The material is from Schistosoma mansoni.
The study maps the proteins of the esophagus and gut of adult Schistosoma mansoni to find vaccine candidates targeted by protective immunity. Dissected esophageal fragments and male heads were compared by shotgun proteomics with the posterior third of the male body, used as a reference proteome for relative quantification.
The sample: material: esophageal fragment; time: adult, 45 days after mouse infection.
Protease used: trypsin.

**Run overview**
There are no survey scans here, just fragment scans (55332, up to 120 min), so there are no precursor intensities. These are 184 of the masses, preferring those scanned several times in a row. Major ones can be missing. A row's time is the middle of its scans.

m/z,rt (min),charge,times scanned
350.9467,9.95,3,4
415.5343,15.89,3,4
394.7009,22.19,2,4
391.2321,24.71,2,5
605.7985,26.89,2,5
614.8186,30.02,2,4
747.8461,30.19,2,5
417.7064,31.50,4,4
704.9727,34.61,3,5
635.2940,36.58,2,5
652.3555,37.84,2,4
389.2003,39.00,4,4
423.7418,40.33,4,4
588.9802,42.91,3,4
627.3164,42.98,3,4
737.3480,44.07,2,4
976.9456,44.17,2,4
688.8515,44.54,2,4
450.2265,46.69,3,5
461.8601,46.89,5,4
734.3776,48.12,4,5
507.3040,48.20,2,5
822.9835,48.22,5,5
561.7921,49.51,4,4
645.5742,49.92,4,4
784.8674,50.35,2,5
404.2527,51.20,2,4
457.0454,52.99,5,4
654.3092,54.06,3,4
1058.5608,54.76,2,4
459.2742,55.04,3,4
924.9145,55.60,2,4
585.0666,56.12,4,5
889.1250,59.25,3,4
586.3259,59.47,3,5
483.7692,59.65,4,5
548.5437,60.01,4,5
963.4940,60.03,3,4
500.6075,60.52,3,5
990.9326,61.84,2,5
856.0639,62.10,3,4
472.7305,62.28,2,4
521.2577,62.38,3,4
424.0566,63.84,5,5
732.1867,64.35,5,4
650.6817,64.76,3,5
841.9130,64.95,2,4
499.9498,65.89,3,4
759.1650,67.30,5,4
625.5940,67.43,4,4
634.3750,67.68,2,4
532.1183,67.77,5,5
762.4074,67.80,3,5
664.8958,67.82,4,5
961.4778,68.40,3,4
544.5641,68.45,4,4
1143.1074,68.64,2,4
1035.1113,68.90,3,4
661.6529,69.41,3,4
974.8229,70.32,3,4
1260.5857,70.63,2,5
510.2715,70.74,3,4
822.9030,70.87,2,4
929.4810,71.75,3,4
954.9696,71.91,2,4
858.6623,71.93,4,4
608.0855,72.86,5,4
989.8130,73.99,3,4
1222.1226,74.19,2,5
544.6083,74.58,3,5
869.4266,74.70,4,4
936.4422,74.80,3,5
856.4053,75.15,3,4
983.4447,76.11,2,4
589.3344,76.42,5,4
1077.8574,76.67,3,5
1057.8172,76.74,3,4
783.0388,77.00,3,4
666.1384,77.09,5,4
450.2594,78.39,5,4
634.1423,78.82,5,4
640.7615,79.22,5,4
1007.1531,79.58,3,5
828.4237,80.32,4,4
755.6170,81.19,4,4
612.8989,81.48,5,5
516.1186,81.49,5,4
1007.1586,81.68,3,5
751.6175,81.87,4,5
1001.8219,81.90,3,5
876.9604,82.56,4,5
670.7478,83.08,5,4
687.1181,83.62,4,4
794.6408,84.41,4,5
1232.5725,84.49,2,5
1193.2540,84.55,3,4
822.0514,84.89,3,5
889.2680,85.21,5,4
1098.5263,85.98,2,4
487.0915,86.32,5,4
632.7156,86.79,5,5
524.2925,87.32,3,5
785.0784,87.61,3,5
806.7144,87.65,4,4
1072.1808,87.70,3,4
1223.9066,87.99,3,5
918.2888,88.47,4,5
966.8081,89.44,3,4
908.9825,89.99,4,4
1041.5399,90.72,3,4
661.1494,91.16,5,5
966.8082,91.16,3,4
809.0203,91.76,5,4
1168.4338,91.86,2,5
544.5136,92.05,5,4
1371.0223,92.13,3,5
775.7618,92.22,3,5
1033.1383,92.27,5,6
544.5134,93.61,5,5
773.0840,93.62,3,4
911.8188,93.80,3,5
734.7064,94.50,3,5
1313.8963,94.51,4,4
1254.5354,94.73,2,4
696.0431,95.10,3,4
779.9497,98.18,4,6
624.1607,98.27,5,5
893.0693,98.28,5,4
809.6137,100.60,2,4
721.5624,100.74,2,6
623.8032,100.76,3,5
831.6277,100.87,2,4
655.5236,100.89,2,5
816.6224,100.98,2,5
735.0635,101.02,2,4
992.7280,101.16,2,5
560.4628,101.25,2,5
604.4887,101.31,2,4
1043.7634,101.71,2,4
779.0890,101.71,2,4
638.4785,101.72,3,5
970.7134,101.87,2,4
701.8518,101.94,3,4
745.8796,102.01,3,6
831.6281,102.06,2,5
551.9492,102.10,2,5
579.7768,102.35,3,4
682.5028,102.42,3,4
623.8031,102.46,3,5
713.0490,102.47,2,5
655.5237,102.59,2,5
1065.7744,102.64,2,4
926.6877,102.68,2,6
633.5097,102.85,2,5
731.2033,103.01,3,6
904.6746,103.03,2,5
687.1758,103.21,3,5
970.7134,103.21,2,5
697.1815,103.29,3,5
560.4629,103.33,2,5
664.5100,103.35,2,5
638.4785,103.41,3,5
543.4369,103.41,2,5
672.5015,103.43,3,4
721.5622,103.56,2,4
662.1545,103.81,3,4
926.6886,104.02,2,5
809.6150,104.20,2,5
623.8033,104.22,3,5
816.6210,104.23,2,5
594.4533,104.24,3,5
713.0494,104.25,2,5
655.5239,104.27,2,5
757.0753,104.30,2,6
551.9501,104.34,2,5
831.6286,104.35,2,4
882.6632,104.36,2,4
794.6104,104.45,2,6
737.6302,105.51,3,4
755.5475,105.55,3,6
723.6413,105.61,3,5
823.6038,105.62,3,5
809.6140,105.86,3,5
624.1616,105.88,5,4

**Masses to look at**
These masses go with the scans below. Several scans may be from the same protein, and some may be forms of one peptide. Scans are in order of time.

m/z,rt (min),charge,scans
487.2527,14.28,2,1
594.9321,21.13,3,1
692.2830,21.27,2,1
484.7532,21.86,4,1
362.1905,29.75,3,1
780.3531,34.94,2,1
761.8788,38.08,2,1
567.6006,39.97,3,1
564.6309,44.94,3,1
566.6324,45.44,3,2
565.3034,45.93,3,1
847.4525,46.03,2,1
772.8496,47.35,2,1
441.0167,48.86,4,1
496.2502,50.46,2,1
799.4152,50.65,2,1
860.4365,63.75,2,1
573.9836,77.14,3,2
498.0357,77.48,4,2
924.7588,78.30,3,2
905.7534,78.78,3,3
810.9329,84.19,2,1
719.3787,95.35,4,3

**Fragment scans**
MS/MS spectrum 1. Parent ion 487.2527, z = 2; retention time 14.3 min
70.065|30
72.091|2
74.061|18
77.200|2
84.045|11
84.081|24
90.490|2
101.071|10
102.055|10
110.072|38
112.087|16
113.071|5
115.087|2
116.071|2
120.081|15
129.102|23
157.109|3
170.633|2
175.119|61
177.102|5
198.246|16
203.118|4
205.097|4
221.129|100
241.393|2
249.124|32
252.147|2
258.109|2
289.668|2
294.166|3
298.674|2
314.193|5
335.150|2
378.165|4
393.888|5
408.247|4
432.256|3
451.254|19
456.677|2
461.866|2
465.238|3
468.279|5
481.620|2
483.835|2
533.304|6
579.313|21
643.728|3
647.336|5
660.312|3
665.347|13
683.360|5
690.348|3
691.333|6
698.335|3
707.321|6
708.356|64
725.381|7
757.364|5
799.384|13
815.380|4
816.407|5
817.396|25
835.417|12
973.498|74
Top candidate: TFEQHRR
Probability: 95%
Peaks accounted for: 74.06 is a1, 84.05 is Imm-E-H2O, 101.07 is Imm-Q, 102.06 is Imm-E, 110.07 is Imm-H, 112.09 is Imm-R-NH3, 120.08 is Imm-F, 157.11 is y1-H2O, 175.12 is y1, 221.13 is a2, 249.12 is b2, 258.11 is int. EQ, 294.17 is int. HR, 298.67 is y4 2+, 314.19 is y2-NH3, 378.17 is b3, 451.25 is y3-NH3, 468.28 is y3, 579.31 is y4-NH3, 708.36 is y5-NH3, 725.38 is y5, 799.38 is b6, 973.50 is precursor

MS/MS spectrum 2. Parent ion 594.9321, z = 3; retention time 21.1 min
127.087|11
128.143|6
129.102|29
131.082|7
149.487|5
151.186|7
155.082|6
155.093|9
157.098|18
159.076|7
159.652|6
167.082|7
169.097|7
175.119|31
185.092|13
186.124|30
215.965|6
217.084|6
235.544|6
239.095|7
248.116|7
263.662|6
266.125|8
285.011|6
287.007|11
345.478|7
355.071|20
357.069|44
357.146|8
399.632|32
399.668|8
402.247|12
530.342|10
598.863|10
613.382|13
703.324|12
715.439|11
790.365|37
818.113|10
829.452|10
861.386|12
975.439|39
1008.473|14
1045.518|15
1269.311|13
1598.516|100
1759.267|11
Top candidate: TGPSSEDTDDTM(+15.99)KNLR
Probability: 90%
Peaks accounted for: 131.08 is a2, 159.08 is b2, 175.12 is y1, 402.25 is y3, 530.34 is y4, 613.38 is y5-CH4SO, 829.45 is y7-CH4SO, 1008.47 is y8

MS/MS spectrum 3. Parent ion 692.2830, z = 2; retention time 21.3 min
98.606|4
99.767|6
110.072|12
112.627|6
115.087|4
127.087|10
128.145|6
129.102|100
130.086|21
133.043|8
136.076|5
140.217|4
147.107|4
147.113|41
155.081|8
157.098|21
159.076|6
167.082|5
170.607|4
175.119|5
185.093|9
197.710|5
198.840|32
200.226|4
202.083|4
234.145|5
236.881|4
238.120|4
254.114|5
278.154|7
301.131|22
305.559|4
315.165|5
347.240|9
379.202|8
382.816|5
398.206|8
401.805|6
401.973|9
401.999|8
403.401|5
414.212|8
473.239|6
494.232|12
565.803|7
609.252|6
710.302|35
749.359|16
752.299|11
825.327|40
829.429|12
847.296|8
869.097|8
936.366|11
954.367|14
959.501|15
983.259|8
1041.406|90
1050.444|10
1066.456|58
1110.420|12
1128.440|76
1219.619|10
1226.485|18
Top candidate: TGPSSEDTDDTMK
Probability: 99%
Peaks accounted for: 127.09 is int. GP-CO, 129.10 is y1-H2O, 130.09 is y1-NH3, 147.11 is y1, 155.08 is int. GP, 157.10 is int. PS-CO, 159.08 is b2, 167.08 is int. PS-H2O, 185.09 is int. PS, 238.12 is b3-H2O, 278.15 is y2, 379.20 is y3, 494.23 is y4, 609.25 is y5, 710.30 is y6, 825.33 is y7, 936.37 is y8-H2O, 954.37 is y8, 1041.41 is y9, 1110.42 is y10-H2O, 1128.44 is y10

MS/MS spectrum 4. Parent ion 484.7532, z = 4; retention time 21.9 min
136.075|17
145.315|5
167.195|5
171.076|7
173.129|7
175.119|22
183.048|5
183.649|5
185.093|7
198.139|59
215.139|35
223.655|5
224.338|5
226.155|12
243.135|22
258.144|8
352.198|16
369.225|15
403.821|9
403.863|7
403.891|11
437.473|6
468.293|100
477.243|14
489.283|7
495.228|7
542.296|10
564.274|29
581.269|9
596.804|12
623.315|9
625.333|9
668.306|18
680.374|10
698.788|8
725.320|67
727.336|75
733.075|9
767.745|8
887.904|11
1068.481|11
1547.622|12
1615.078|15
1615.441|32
Top candidate: KPTSQTTSGPDRPDVPPR
Probability: 90%
Peaks accounted for: 175.12 is y1, 226.16 is b2, 352.20 is y3-NH3, 369.23 is y3, 468.29 is y4, 542.30 is b5, 581.27 is int. PDRPD, 596.80 is y11 2+, 625.33 is b6-H2O, 680.37 is y6

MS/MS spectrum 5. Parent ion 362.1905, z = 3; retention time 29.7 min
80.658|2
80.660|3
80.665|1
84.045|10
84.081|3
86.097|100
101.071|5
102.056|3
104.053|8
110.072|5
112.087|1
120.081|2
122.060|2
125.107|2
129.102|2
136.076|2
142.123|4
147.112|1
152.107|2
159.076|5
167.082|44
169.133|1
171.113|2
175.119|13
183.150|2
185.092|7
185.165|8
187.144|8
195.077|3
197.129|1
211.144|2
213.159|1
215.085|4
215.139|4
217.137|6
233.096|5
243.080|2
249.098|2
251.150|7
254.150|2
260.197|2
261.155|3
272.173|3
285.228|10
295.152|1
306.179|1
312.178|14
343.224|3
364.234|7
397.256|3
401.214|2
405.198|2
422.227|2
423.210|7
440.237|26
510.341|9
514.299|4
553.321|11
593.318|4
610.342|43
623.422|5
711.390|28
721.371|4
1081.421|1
Top candidate: EMLTGLQHR
Probability: 99%
Peaks accounted for: 84.05 is Imm-E-H2O, 86.10 is Imm-L/I, 101.07 is Imm-Q, 102.06 is a1, 104.05 is Imm-M, 110.07 is Imm-H, 112.09 is Imm-R-NH3, 159.08 is int. TG, 171.11 is int. GL, 175.12 is y1, 187.14 is int. LT-CO, 197.13 is int. LT-H2O, 215.14 is int. LT, 233.10 is a2, 243.08 is b2-H2O, 295.15 is y2-NH3, 312.18 is y2, 422.23 is y3-H2O, 423.21 is y3-NH3, 440.24 is y3, 553.32 is y4, 593.32 is y5-NH3, 610.34 is y5, 711.39 is y6

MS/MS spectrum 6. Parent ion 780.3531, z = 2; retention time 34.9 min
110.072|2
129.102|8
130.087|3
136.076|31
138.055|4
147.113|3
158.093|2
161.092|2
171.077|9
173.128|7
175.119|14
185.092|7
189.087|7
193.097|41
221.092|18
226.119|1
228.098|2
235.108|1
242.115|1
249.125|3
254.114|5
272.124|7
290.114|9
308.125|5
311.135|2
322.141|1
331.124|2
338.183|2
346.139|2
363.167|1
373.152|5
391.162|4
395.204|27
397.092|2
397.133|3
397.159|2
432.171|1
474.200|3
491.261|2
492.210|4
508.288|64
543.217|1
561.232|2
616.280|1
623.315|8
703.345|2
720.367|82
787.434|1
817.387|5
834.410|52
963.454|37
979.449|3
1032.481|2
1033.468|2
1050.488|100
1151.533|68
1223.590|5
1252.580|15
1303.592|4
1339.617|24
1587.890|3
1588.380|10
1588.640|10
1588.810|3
Top candidate: GYSTTSENPDIGYR
Probability: 99%
Peaks accounted for: 136.08 is Imm-Y, 158.09 is y1-NH3, 161.09 is int. ST-CO, 171.08 is int. ST-H2O, 175.12 is y1, 189.09 is int. ST, 193.10 is a2, 221.09 is b2, 290.11 is b3-H2O, 308.13 is b3, 331.12 is int. SEN, 338.18 is y2, 391.16 is b4-H2O, 395.20 is y3, 432.17 is int. TSEN, 491.26 is y4-NH3, 492.21 is b5-H2O, 508.29 is y4, 623.32 is y5, 703.35 is y6-NH3, 720.37 is y6, 817.39 is y7-NH3, 834.41 is y7, 963.45 is y8, 1032.48 is y9-H2O, 1033.47 is y9-NH3, 1050.49 is y9, 1151.53 is y10, 1252.58 is y11, 1339.62 is y12

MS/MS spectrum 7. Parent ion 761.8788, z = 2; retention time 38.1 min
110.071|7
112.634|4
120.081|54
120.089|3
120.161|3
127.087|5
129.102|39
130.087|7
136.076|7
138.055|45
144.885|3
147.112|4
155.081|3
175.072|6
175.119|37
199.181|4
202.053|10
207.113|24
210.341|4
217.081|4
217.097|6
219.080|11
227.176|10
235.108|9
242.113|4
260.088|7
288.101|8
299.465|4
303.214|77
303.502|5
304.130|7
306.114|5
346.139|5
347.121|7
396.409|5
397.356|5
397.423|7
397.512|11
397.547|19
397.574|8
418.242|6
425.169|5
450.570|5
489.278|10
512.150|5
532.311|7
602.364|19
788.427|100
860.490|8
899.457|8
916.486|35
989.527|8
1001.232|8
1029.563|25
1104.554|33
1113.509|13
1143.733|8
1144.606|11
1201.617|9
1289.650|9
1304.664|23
Top candidate: FSSGDLQGELADKR
Probability: 99%
Peaks accounted for: 120.08 is Imm-F, 175.07 is int. SS, 175.12 is y1, 207.11 is a2, 217.10 is b2-H2O, 235.11 is b2, 260.09 is int. SGD, 303.21 is y2, 304.13 is b3-H2O, 347.12 is int. SSGD, 418.24 is y3, 489.28 is y4, 602.36 is y5, 788.43 is y7, 899.46 is y8-NH3, 916.49 is y8, 1029.56 is y9, 1144.61 is y10, 1201.62 is y11

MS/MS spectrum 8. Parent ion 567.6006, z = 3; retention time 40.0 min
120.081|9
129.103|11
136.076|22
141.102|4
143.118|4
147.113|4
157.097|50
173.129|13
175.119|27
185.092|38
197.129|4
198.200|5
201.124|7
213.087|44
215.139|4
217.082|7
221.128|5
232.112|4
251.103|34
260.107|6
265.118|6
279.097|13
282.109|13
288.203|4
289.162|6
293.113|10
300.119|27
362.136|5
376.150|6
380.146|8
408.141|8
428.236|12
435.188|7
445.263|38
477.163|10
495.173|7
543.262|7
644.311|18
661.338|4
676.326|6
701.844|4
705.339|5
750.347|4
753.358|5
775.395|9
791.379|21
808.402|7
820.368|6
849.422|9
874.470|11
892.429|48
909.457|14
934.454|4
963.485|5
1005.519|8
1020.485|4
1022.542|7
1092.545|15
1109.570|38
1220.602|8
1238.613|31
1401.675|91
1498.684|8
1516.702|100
Top candidate: SPDYESITFTDNRR
Probability: 99%
Peaks accounted for: 120.08 is Imm-F, 136.08 is Imm-Y, 157.10 is a2, 173.13 is int. SI-CO, 175.12 is y1, 185.09 is b2, 197.13 is int. IT-H2O, 201.12 is int. SI, 213.09 is int. PD, 215.14 is int. IT, 217.08 is int. ES, 251.10 is int. DY-CO, 265.12 is int. YE-CO, 279.10 is int. DY, 282.11 is b3-H2O, 293.11 is int. YE, 300.12 is b3, 362.14 is int. YES-H2O, 376.15 is int. PDY, 380.15 is int. YES, 408.14 is int. DYE, 428.24 is y3-NH3, 445.26 is y3, 495.17 is int. DYES, 543.26 is y4-NH3, 644.31 is y5-NH3, 661.34 is y5, 750.35 is y12-NH3 2+, 791.38 is y6-NH3, 808.40 is y6, 892.43 is y7-NH3, 909.46 is y7, 1005.52 is y8-NH3, 1022.54 is y8, 1092.55 is y9-NH3, 1109.57 is y9, 1220.60 is y10-H2O, 1238.61 is y10, 1401.68 is y11, 1498.68 is y12-H2O, 1516.70 is y12

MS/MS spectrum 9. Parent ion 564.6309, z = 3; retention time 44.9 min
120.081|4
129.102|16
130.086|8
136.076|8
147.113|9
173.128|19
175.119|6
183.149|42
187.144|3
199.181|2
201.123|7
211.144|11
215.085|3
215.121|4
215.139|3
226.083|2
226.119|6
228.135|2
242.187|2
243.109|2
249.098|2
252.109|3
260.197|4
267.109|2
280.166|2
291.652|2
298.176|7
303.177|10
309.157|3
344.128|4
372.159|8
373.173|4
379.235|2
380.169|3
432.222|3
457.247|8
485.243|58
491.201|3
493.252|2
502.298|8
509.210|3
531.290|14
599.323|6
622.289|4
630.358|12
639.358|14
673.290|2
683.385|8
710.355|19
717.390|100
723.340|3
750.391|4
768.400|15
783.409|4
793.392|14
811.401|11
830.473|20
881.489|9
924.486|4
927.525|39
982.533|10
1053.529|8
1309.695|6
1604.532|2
Top candidate: M(+15.99)IE(-18.01)LPQTIEHNQLK
Probability: 85%
Lower-ranked matches: something unlisted, 15%
Peaks accounted for: 129.10 is y1-H2O, 130.09 is y1-NH3, 147.11 is y1, 242.19 is y2-H2O, 260.20 is y2, 372.16 is b3, 380.17 is int. HNQ, 457.25 is a4, 485.24 is b4, 493.25 is int. HNQL, 502.30 is y4, 509.21 is int. EHNQ, 639.36 is y5, 710.36 is b6, 750.39 is y6-H2O, 768.40 is y6, 783.41 is a7, 793.39 is b7-H2O, 811.40 is b7, 881.49 is y7, 924.49 is b8, 982.53 is y8, 1053.53 is b9

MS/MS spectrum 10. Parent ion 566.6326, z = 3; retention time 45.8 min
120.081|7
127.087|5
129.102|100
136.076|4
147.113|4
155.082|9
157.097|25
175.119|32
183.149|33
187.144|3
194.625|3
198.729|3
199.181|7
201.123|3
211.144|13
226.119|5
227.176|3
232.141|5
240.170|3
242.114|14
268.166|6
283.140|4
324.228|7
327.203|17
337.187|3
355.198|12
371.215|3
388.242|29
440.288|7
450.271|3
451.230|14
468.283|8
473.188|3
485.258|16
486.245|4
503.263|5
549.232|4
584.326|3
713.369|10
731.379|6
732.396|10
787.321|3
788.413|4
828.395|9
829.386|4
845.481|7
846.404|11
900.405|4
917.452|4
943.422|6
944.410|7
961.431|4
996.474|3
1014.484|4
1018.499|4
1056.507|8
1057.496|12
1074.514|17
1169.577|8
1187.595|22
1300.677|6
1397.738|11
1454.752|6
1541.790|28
Top candidate: GVSGPIILDDEVN(+0.98)GRR
Probability: 99%
Peaks accounted for: 127.09 is int. GP-CO, 129.10 is a2, 155.08 is int. GP, 157.10 is b2, 175.12 is y1, 183.15 is int. PI-CO, 194.63 is y3 2+, 199.18 is int. II-CO, 211.14 is int. PI, 226.12 is b3-H2O, 227.18 is int. II, 242.11 is int. SGP, 268.17 is int. GPI, 283.14 is b4-H2O, 324.23 is int. PII, 355.20 is int. SGPI, 371.22 is y3-NH3, 388.24 is y3, 473.19 is int. LDDE, 485.26 is y4-H2O, 486.25 is y4-NH3, 503.26 is y4, 713.37 is y6-H2O, 731.38 is y6, 828.40 is y7-H2O, 829.39 is y7-NH3, 846.40 is y7, 943.42 is y8-H2O, 944.41 is y8-NH3, 961.43 is y8, 1056.51 is y9-H2O, 1057.50 is y9-NH3, 1074.51 is y9, 1169.58 is y10-H2O, 1187.60 is y10, 1300.68 is y11, 1397.74 is y12, 1454.75 is y13, 1541.79 is y14

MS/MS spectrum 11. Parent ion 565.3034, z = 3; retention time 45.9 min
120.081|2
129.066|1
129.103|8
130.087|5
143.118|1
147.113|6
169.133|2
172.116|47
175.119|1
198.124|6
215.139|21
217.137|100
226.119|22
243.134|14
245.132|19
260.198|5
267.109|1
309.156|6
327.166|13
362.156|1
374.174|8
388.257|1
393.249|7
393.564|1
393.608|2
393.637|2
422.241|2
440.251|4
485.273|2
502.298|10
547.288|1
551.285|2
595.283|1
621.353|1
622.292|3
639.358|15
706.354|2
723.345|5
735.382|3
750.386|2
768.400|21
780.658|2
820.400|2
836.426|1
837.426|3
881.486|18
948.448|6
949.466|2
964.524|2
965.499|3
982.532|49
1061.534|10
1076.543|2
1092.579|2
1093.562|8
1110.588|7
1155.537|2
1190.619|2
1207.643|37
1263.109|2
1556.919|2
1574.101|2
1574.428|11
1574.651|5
Compared with scan 9, this peptide measures about 2.02 Da heavier. The peaks in common include that scan's y1, y2, y4, y5, y6, y7 and y8. Moved by the same mass: scan 9's b3 to 374.17.
Top candidate: MIELPQTIEHNQLK
Probability: 99%
Peaks accounted for: 129.10 is y1-H2O, 130.09 is y1-NH3, 147.11 is y1, 198.12 is int. PQ-CO, 215.14 is int. TI, 217.14 is a2, 226.12 is int. PQ, 243.13 is int. IE, 245.13 is b2, 260.20 is y2, 267.11 is int. EH, 309.16 is int. PQT-H2O, 327.17 is int. PQT, 374.17 is b3, 388.26 is y3, 440.25 is int. LPQT, 485.27 is y4-NH3, 502.30 is y4, 547.29 is y9-NH3 2+, 639.36 is y5, 706.35 is int. PQTIEH, 750.39 is y6-H2O, 768.40 is y6, 881.49 is y7, 964.52 is y8-H2O, 965.50 is y8-NH3, 982.53 is y8, 1092.58 is y9-H2O, 1093.56 is y9-NH3, 1110.59 is y9, 1190.62 is y10-NH3, 1207.64 is y10

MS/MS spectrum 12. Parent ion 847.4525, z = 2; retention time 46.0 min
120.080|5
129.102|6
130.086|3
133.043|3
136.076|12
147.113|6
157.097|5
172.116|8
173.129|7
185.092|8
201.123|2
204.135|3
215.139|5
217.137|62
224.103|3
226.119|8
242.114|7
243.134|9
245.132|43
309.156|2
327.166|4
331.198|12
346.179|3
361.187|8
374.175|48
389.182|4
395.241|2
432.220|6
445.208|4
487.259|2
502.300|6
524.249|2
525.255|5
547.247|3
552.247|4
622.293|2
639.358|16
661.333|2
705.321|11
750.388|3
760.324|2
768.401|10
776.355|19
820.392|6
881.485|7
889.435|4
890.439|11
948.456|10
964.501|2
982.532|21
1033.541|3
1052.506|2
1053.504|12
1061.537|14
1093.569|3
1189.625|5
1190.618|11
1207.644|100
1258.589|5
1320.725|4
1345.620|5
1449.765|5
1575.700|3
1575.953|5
The same neutral mass as scan 11, in a different charge state and at about the same time. The peaks in common include scan 11's b3, y1, y4, y5, y6, y7, y8 and y10.
Top candidate: MIELPQTIEHNQLK
Probability: 99%
Peaks accounted for: 129.10 is y1-H2O, 130.09 is y1-NH3, 147.11 is y1, 215.14 is int. TI, 217.14 is a2, 226.12 is int. PQ, 243.13 is int. IE, 245.13 is b2, 309.16 is int. PQT-H2O, 327.17 is int. PQT, 346.18 is a3, 374.18 is b3, 487.26 is b4, 502.30 is y4, 639.36 is y5, 750.39 is y6-H2O, 768.40 is y6, 881.49 is y7, 982.53 is y8, 1093.57 is y9-NH3, 1189.63 is y10-H2O, 1190.62 is y10-NH3, 1207.64 is y10, 1320.73 is y11, 1449.77 is y12
Another precursor seems to contribute: YSPSGFYIASADNNGK, charge 2, m/z 845.89; its peaks: 204.14 is y2, 432.22 is y4, 547.25 is y5, 705.32 is y7, 776.36 is y8, 889.44 is y9, 1052.51 is y10

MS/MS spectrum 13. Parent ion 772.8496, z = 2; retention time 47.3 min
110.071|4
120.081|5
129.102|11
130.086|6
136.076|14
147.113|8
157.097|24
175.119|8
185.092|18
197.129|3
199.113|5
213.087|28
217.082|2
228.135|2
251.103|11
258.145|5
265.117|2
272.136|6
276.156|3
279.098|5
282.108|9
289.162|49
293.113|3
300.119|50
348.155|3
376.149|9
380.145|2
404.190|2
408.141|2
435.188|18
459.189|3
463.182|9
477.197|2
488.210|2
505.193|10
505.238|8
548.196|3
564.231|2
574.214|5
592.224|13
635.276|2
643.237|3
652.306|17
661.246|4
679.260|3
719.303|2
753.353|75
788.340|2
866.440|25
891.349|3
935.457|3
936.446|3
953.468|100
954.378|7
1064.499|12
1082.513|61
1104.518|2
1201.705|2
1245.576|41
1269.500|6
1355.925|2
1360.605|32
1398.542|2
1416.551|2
Against scan 8, this peptide measures about 156.10 Da lighter. Recurring here: that scan's b2, b3 and y1. Moved by the same mass: that scan's y3 to 289.16 (y2 here), y5 to 505.24 (y4 here), y6 to 652.31 (y5 here), y7 to 753.35 (y6 here), y8 to 866.44 (y7 here).
Top candidate: SPDYESITFTDNR
Probability: 99%
Peaks accounted for: 120.08 is Imm-F, 136.08 is Imm-Y, 157.10 is a2, 175.12 is y1, 185.09 is b2, 213.09 is int. PD, 217.08 is int. ES, 251.10 is int. DY-CO, 265.12 is int. YE-CO, 272.14 is y2-NH3, 279.10 is int. DY, 282.11 is b3-H2O, 289.16 is y2, 293.11 is int. YE, 300.12 is b3, 376.15 is int. PDY, 380.15 is int. YES, 404.19 is y3, 408.14 is int. DYE, 435.19 is a4, 463.18 is b4, 488.21 is y4-NH3, 505.19 is int. PDYE, 505.24 is y4, 564.23 is a5, 574.21 is b5-H2O, 592.22 is b5, 635.28 is y5-NH3, 652.31 is y5, 661.25 is b6-H2O, 679.26 is b6, 753.35 is y6, 866.44 is y7, 935.46 is y8-H2O, 936.45 is y8-NH3, 953.47 is y8, 1064.50 is y9-H2O, 1082.51 is y9, 1245.58 is y10, 1360.61 is y11

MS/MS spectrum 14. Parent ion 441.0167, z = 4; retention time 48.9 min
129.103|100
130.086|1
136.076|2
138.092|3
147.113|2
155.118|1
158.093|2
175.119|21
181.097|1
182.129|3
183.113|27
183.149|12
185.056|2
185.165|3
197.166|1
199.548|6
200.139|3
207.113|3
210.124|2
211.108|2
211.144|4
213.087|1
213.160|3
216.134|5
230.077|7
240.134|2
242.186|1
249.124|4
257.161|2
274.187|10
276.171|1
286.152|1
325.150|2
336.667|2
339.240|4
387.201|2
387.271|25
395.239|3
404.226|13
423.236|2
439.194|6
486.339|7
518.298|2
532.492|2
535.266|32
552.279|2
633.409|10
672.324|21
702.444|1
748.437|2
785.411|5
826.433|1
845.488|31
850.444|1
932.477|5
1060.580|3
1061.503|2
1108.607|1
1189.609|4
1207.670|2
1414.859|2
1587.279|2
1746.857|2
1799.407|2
Top candidate: SKPLKSFKPDFVLVR
Probability: 99%
Peaks accounted for: 158.09 is y1-NH3, 175.12 is y1, 216.13 is b2, 257.16 is y2-NH3, 274.19 is y2, 339.24 is int. KPL, 387.27 is y3, 486.34 is y4, 633.41 is y5, 748.44 is y6, 845.49 is y7
Another precursor seems to contribute: QVDNIKEFLHMTQR, charge 4, m/z 440.48; its peaks: 404.23 is y3, 535.27 is y4, 672.32 is y5, 785.41 is y6, 932.48 is y7, 1189.61 is y9

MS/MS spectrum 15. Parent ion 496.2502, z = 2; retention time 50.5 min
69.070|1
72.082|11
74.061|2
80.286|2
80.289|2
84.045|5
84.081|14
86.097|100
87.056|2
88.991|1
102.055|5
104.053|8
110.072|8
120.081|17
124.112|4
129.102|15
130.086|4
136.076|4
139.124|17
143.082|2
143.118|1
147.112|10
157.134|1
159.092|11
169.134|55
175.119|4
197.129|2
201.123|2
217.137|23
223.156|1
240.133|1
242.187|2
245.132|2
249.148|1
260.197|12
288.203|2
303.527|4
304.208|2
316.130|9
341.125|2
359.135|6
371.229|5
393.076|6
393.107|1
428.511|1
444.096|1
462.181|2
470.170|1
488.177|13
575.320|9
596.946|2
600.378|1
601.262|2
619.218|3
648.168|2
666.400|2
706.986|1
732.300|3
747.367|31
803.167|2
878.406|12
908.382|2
Top candidate: LMGDWEIK
Probability: 99%
Peaks accounted for: 84.05 is Imm-E-H2O, 84.08 is Imm-K-NH3, 86.10 is Imm-L/I, 102.06 is Imm-E, 104.05 is Imm-M, 129.10 is y1-H2O, 130.09 is y1-NH3, 147.11 is y1, 159.09 is Imm-W, 217.14 is a2, 242.19 is y2-H2O, 245.13 is b2, 260.20 is y2, 316.13 is int. WE, 359.14 is int. GDW, 371.23 is y3-H2O, 488.18 is int. GDWE, 575.32 is y4, 732.30 is b6, 747.37 is y6, 878.41 is y7

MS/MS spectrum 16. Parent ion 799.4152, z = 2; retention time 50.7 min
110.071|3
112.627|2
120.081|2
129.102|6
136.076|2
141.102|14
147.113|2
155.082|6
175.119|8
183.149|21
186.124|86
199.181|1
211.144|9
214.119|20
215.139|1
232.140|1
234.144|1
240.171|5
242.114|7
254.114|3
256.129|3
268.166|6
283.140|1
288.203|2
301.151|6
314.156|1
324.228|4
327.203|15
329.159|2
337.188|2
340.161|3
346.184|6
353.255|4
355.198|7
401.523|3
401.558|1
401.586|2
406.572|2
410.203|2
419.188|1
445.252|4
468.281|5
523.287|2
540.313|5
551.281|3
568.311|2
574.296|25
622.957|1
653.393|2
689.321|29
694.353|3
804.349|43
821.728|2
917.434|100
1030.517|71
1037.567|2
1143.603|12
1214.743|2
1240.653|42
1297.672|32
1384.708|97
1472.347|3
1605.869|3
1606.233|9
Top candidate: (+57.02)-GVSGPIILDDEVNGR
Probability: 70%
Lower-ranked matches: something unlisted, 30%
Peaks accounted for: 155.08 is int. GP, 175.12 is y1, 183.15 is int. PI-CO, 186.12 is a2, 211.14 is int. PI, 214.12 is b2, 232.14 is y2, 242.11 is int. SGP, 268.17 is int. GPI, 283.14 is b3-H2O, 301.15 is b3, 324.23 is int. PII, 329.16 is y3-NH3, 340.16 is b4-H2O, 346.18 is y3, 355.20 is int. SGPI, 445.25 is y4, 540.31 is a6, 568.31 is b6, 574.30 is y5, 689.32 is y6, 804.35 is y7, 917.43 is y8, 1030.52 is y9, 1143.60 is y10, 1240.65 is y11, 1297.67 is y12, 1384.71 is y13

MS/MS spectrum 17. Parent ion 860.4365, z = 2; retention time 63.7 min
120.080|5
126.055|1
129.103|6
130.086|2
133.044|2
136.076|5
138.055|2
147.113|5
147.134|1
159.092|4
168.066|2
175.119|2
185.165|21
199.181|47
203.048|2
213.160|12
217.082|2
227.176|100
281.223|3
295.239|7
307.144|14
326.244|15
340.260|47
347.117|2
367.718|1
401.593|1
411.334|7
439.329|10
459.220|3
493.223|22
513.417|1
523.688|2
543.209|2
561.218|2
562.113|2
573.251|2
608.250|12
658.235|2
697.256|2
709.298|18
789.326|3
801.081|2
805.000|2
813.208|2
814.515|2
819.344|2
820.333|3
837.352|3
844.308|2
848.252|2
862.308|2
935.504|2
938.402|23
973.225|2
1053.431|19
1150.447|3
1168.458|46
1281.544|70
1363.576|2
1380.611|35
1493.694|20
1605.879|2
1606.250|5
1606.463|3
Top candidate: ILLVIDDTQTDWC(+57.02)K
Probability: 99%
Peaks accounted for: 129.10 is y1-H2O, 130.09 is y1-NH3, 133.04 is Imm-C(cam), 147.11 is y1, 159.09 is Imm-W, 185.17 is int. LV-CO, 199.18 is a2, 213.16 is int. LV, 217.08 is int. DT, 227.18 is b2, 307.14 is y2, 326.24 is int. LLV, 340.26 is b3, 347.12 is int. WC(+57.02), 411.33 is a4, 439.33 is b4, 493.22 is y3, 608.25 is y4, 709.30 is y5, 819.34 is y6-H2O, 820.33 is y6-NH3, 837.35 is y6, 938.40 is y7, 1053.43 is y8, 1150.45 is y9-H2O, 1168.46 is y9, 1281.54 is y10, 1363.58 is y11-NH3, 1380.61 is y11, 1493.69 is y12

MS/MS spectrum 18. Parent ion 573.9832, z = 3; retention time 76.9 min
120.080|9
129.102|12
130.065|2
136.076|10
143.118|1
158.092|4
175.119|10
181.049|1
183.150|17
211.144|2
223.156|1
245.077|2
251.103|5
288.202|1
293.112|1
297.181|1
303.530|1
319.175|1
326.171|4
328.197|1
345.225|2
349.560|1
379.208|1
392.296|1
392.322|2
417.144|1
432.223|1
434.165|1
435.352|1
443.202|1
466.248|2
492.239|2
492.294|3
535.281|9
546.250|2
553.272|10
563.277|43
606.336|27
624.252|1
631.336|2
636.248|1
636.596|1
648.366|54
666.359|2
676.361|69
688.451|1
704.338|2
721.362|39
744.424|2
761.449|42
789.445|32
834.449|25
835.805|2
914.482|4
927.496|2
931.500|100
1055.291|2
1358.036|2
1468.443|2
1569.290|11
Top candidate: RGMFALLPLDNFGLR
Probability: 99%
Peaks accounted for: 120.08 is Imm-F, 158.09 is y1-NH3, 175.12 is y1, 183.15 is int. LP-CO, 211.14 is int. LP, 288.20 is y2, 326.17 is int. PLD, 328.20 is y3-NH3, 345.23 is y3, 432.22 is int. NFGL, 434.17 is int. DNFG, 492.24 is b4, 492.29 is y4, 535.28 is a5, 546.25 is b5-NH3, 563.28 is b5, 606.34 is y5, 648.37 is a6, 676.36 is b6, 704.34 is y6-NH3, 721.36 is y6, 761.45 is a7, 789.45 is b7, 834.45 is y7, 914.48 is y8-NH3, 931.50 is y8
Another precursor seems to contribute: DYDELYEEISSGFR, charge 3, m/z 574.92; its peaks: 379.21 is y3, 553.27 is y5, 636.25 is b5, 666.36 is y6

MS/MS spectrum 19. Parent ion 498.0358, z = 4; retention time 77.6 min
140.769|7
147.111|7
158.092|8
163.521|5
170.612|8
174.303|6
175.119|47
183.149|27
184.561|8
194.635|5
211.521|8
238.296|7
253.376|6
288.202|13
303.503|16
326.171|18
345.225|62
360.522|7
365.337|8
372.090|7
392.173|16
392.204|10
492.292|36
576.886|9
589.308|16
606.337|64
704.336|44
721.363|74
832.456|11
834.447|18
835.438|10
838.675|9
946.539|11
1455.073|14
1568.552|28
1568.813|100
Compared with scan 18, the neutral mass is about 269.19 Da heavier. Shared peaks include scan 18's y1, y2, y3, y4, y5, y6 and y7. Moved by the same mass: that scan's b5 to 832.46 (b7 here).
Top candidate: LRRGMFALLPLDNFGLR
Probability: 99%
Peaks accounted for: 158.09 is y1-NH3, 175.12 is y1, 288.20 is y2, 326.17 is int. PLD, 345.23 is y3, 492.29 is y4, 589.31 is y5-NH3, 606.34 is y5, 704.34 is y6-NH3, 721.36 is y6, 832.46 is b7, 834.45 is y7

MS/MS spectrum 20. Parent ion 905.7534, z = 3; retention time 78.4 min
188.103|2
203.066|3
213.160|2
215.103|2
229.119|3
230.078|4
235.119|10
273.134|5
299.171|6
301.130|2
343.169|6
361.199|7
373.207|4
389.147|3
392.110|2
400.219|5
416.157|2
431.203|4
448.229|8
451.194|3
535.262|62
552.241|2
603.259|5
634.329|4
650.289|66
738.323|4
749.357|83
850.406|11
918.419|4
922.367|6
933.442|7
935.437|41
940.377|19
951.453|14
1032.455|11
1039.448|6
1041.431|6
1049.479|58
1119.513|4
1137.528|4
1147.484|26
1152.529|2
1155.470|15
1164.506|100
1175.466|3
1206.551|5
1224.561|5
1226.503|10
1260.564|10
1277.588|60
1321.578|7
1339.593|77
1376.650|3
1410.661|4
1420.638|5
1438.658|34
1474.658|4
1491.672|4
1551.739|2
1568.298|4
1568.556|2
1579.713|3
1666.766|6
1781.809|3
Top candidate: LANTPHTDTWSDVIDNWVDSSWR
Probability: 99%
Peaks accounted for: 203.07 is int. SD, 213.16 is int. VI, 215.10 is int. DV, 229.12 is int. ID, 230.08 is int. DN, 235.12 is int. PH, 273.13 is int. NW-CO, 299.17 is b3, 301.13 is int. NW, 361.20 is y2, 389.15 is int. WSD, 400.22 is b4, 416.16 is int. DNW, 431.20 is y3-NH3, 448.23 is y3, 451.19 is int. PHTD, 535.26 is y4, 552.24 is int. PHTDT, 634.33 is b6, 650.29 is y5, 738.32 is int. PHTDTW, 749.36 is y6, 850.41 is b8, 935.44 is y7, 951.45 is b9, 1032.46 is y8-NH3, 1049.48 is y8, 1119.51 is b10-H2O, 1137.53 is b10, 1147.48 is y9-NH3, 1164.51 is y9, 1206.55 is b11-H2O, 1224.56 is b11, 1260.56 is y10-NH3, 1277.59 is y10, 1321.58 is b12-H2O, 1339.59 is b12, 1376.65 is y11, 1410.66 is a13, 1420.64 is b13-H2O, 1438.66 is b13, 1474.66 is y12-NH3, 1491.67 is y12, 1551.74 is b14, 1666.77 is b15

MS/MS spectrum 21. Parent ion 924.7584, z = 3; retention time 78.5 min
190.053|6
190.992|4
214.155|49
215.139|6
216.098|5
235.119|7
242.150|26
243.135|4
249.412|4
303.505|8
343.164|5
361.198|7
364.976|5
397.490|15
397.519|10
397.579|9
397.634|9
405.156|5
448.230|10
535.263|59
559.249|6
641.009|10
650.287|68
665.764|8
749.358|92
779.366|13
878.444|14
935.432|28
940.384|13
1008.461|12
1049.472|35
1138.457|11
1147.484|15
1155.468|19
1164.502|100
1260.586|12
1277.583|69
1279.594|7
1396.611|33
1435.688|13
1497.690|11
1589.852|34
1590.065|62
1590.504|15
Compared with scan 20, the neutral mass is about 57.01 Da heavier. Shared peaks include scan 20's y3, y4, y5, y6, y7, y8, y9 and y10. Moved by the same mass: that scan's b9 to 1008.46, b12 to 1396.61.
Top candidate: (+57.02)-LANTPHTDTWSDVIDNWVDSSWR
Probability: 60%
Lower-ranked matches: something unlisted, 40%
Peaks accounted for: 214.16 is a2, 216.10 is int. NT, 235.12 is int. PH, 242.15 is b2, 361.20 is y2, 448.23 is y3, 535.26 is y4, 650.29 is y5, 749.36 is y6, 935.43 is y7, 1008.46 is b9, 1049.47 is y8, 1147.48 is y9-NH3, 1164.50 is y9, 1260.59 is y10-NH3, 1277.58 is y10, 1396.61 is b12

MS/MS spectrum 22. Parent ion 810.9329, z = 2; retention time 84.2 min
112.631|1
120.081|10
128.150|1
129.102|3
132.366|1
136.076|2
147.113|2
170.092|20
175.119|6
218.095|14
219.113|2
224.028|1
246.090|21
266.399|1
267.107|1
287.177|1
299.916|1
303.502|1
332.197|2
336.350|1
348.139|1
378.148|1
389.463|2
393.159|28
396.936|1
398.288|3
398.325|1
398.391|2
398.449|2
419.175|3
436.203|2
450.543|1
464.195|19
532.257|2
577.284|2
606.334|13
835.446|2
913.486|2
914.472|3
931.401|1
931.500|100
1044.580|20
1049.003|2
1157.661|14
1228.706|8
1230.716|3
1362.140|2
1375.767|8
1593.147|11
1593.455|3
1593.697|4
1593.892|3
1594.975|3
Relative to scan 18, this peptide measures about 99.08 Da lighter. Shared peaks include scan 18's y1, y5 and y8. Shifted by that mass: scan 18's b4 to 393.16 (b3 here), b5 to 464.20 (b4 here), b6 to 577.28 (b5 here).
Top candidate: (+57.02)-GMFALLPLDNFGLR
Probability: 75%
Lower-ranked matches: something unlisted, 25%
Peaks accounted for: 120.08 is Imm-F, 175.12 is y1, 218.10 is a2, 219.11 is int. FA, 246.09 is b2, 332.20 is int. FAL, 393.16 is b3, 436.20 is a4, 464.20 is b4, 577.28 is b5, 606.33 is y5, 913.49 is y8-H2O, 914.47 is y8-NH3, 931.50 is y8, 1044.58 is y9, 1157.66 is y10, 1228.71 is y11, 1375.77 is y12

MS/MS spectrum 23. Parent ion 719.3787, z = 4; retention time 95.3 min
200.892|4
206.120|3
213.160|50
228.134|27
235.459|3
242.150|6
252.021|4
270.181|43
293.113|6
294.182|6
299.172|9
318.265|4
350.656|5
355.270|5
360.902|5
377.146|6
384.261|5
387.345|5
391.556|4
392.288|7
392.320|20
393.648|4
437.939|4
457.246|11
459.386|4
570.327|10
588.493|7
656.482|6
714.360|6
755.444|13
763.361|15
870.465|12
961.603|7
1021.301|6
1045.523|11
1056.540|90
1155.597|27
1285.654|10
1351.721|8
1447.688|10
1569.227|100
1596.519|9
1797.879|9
Top candidate: VLGIGALNDFLKDAYEVGEDGKLYFK
Probability: 90%
Peaks accounted for: 213.16 is b2, 228.13 is int. LN, 242.15 is int. IGA, 270.18 is b3, 293.11 is int. YE, 294.18 is y2, 299.17 is int. ALN, 377.15 is int. NDF, 457.25 is y3, 570.33 is y4, 755.44 is y6, 870.47 is y7, 1056.54 is y9, 1155.60 is y10, 1447.69 is y12

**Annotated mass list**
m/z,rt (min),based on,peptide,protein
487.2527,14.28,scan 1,TFEQHRR,Major egg antigen (A0A5K4F2D7)
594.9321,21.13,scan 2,TGPSSEDTDDTM(+15.99)KNLR,Putative synapsin (A0A3Q0KL50)
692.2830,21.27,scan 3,TGPSSEDTDDTMK,Putative synapsin (A0A3Q0KL50)
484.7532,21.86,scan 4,KPTSQTTSGPDRPDVPPR,Putative synapsin (A0A3Q0KL50)
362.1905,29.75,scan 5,EMLTGLQHR,Major egg antigen (A0A5K4F2D7)
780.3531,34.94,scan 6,GYSTTSENPDIGYR,Putative synapsin (A0A3Q0KL50)
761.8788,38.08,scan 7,FSSGDLQGELADKR,Putative synapsin (A0A3Q0KL50)
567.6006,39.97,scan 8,SPDYESITFTDNRR,Major egg antigen (A0A5K4F2D7)
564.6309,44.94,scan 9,M(+15.99)IE(-18.01)LPQTIEHNQLK,Major egg antigen (A0A5K4F2D7)
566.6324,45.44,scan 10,GVSGPIILDDEVN(+0.98)GRR,Major egg antigen (A0A5K4F2D7)
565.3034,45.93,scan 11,MIELPQTIEHNQLK,Major egg antigen (A0A5K4F2D7)
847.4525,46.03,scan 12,MIELPQTIEHNQLK,Major egg antigen (A0A5K4F2D7)
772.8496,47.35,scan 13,SPDYESITFTDNR,Major egg antigen (A0A5K4F2D7)
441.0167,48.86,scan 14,SKPLKSFKPDFVLVR,Putative synapsin (A0A3Q0KL50)
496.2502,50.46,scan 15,LMGDWEIK,Putative synapsin (A0A3Q0KL50)
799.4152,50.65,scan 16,(+57.02)-GVSGPIILDDEVNGR (uncertain),"Major egg antigen (A0A5K4F2D7), if the peptide is right"
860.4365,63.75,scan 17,ILLVIDDTQTDWC(+57.02)K,Putative synapsin (A0A3Q0KL50)
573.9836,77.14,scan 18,RGMFALLPLDNFGLR,Major egg antigen (A0A5K4F2D7)
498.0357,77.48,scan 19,LRRGMFALLPLDNFGLR,Major egg antigen (A0A5K4F2D7)
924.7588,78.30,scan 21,(+57.02)-LANTPHTDTWSDVIDNWVDSSWR (uncertain),"Major egg antigen (A0A5K4F2D7), if the peptide is right"
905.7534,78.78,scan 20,LANTPHTDTWSDVIDNWVDSSWR,Major egg antigen (A0A5K4F2D7)
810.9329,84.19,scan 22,(+57.02)-GMFALLPLDNFGLR (uncertain),"Major egg antigen (A0A5K4F2D7), if the peptide is right"
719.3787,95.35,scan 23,VLGIGALNDFLKDAYEVGEDGKLYFK,Major egg antigen (A0A5K4F2D7)

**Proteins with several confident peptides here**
- Scans 1, 5, 8, 9, 10, 11, 12, 13, 18, 19, 20 and 23: 10 peptides of Major egg antigen (A0A5K4F2D7). These scans cover residues 22-37, 46-68, 77-93, 122-147, 191-204, 221-234 and 258-273 of its 364 residues. Scans 16, 21 and 22 may belong here too.
- Scans 2, 3, 4, 6, 7, 14, 15 and 17: 8 peptides of Putative synapsin (A0A3Q0KL50). These scans cover residues 13-26, 176-189, 196-203, 233-247, 625-638, 735-752 and 758-773 of its 783 residues.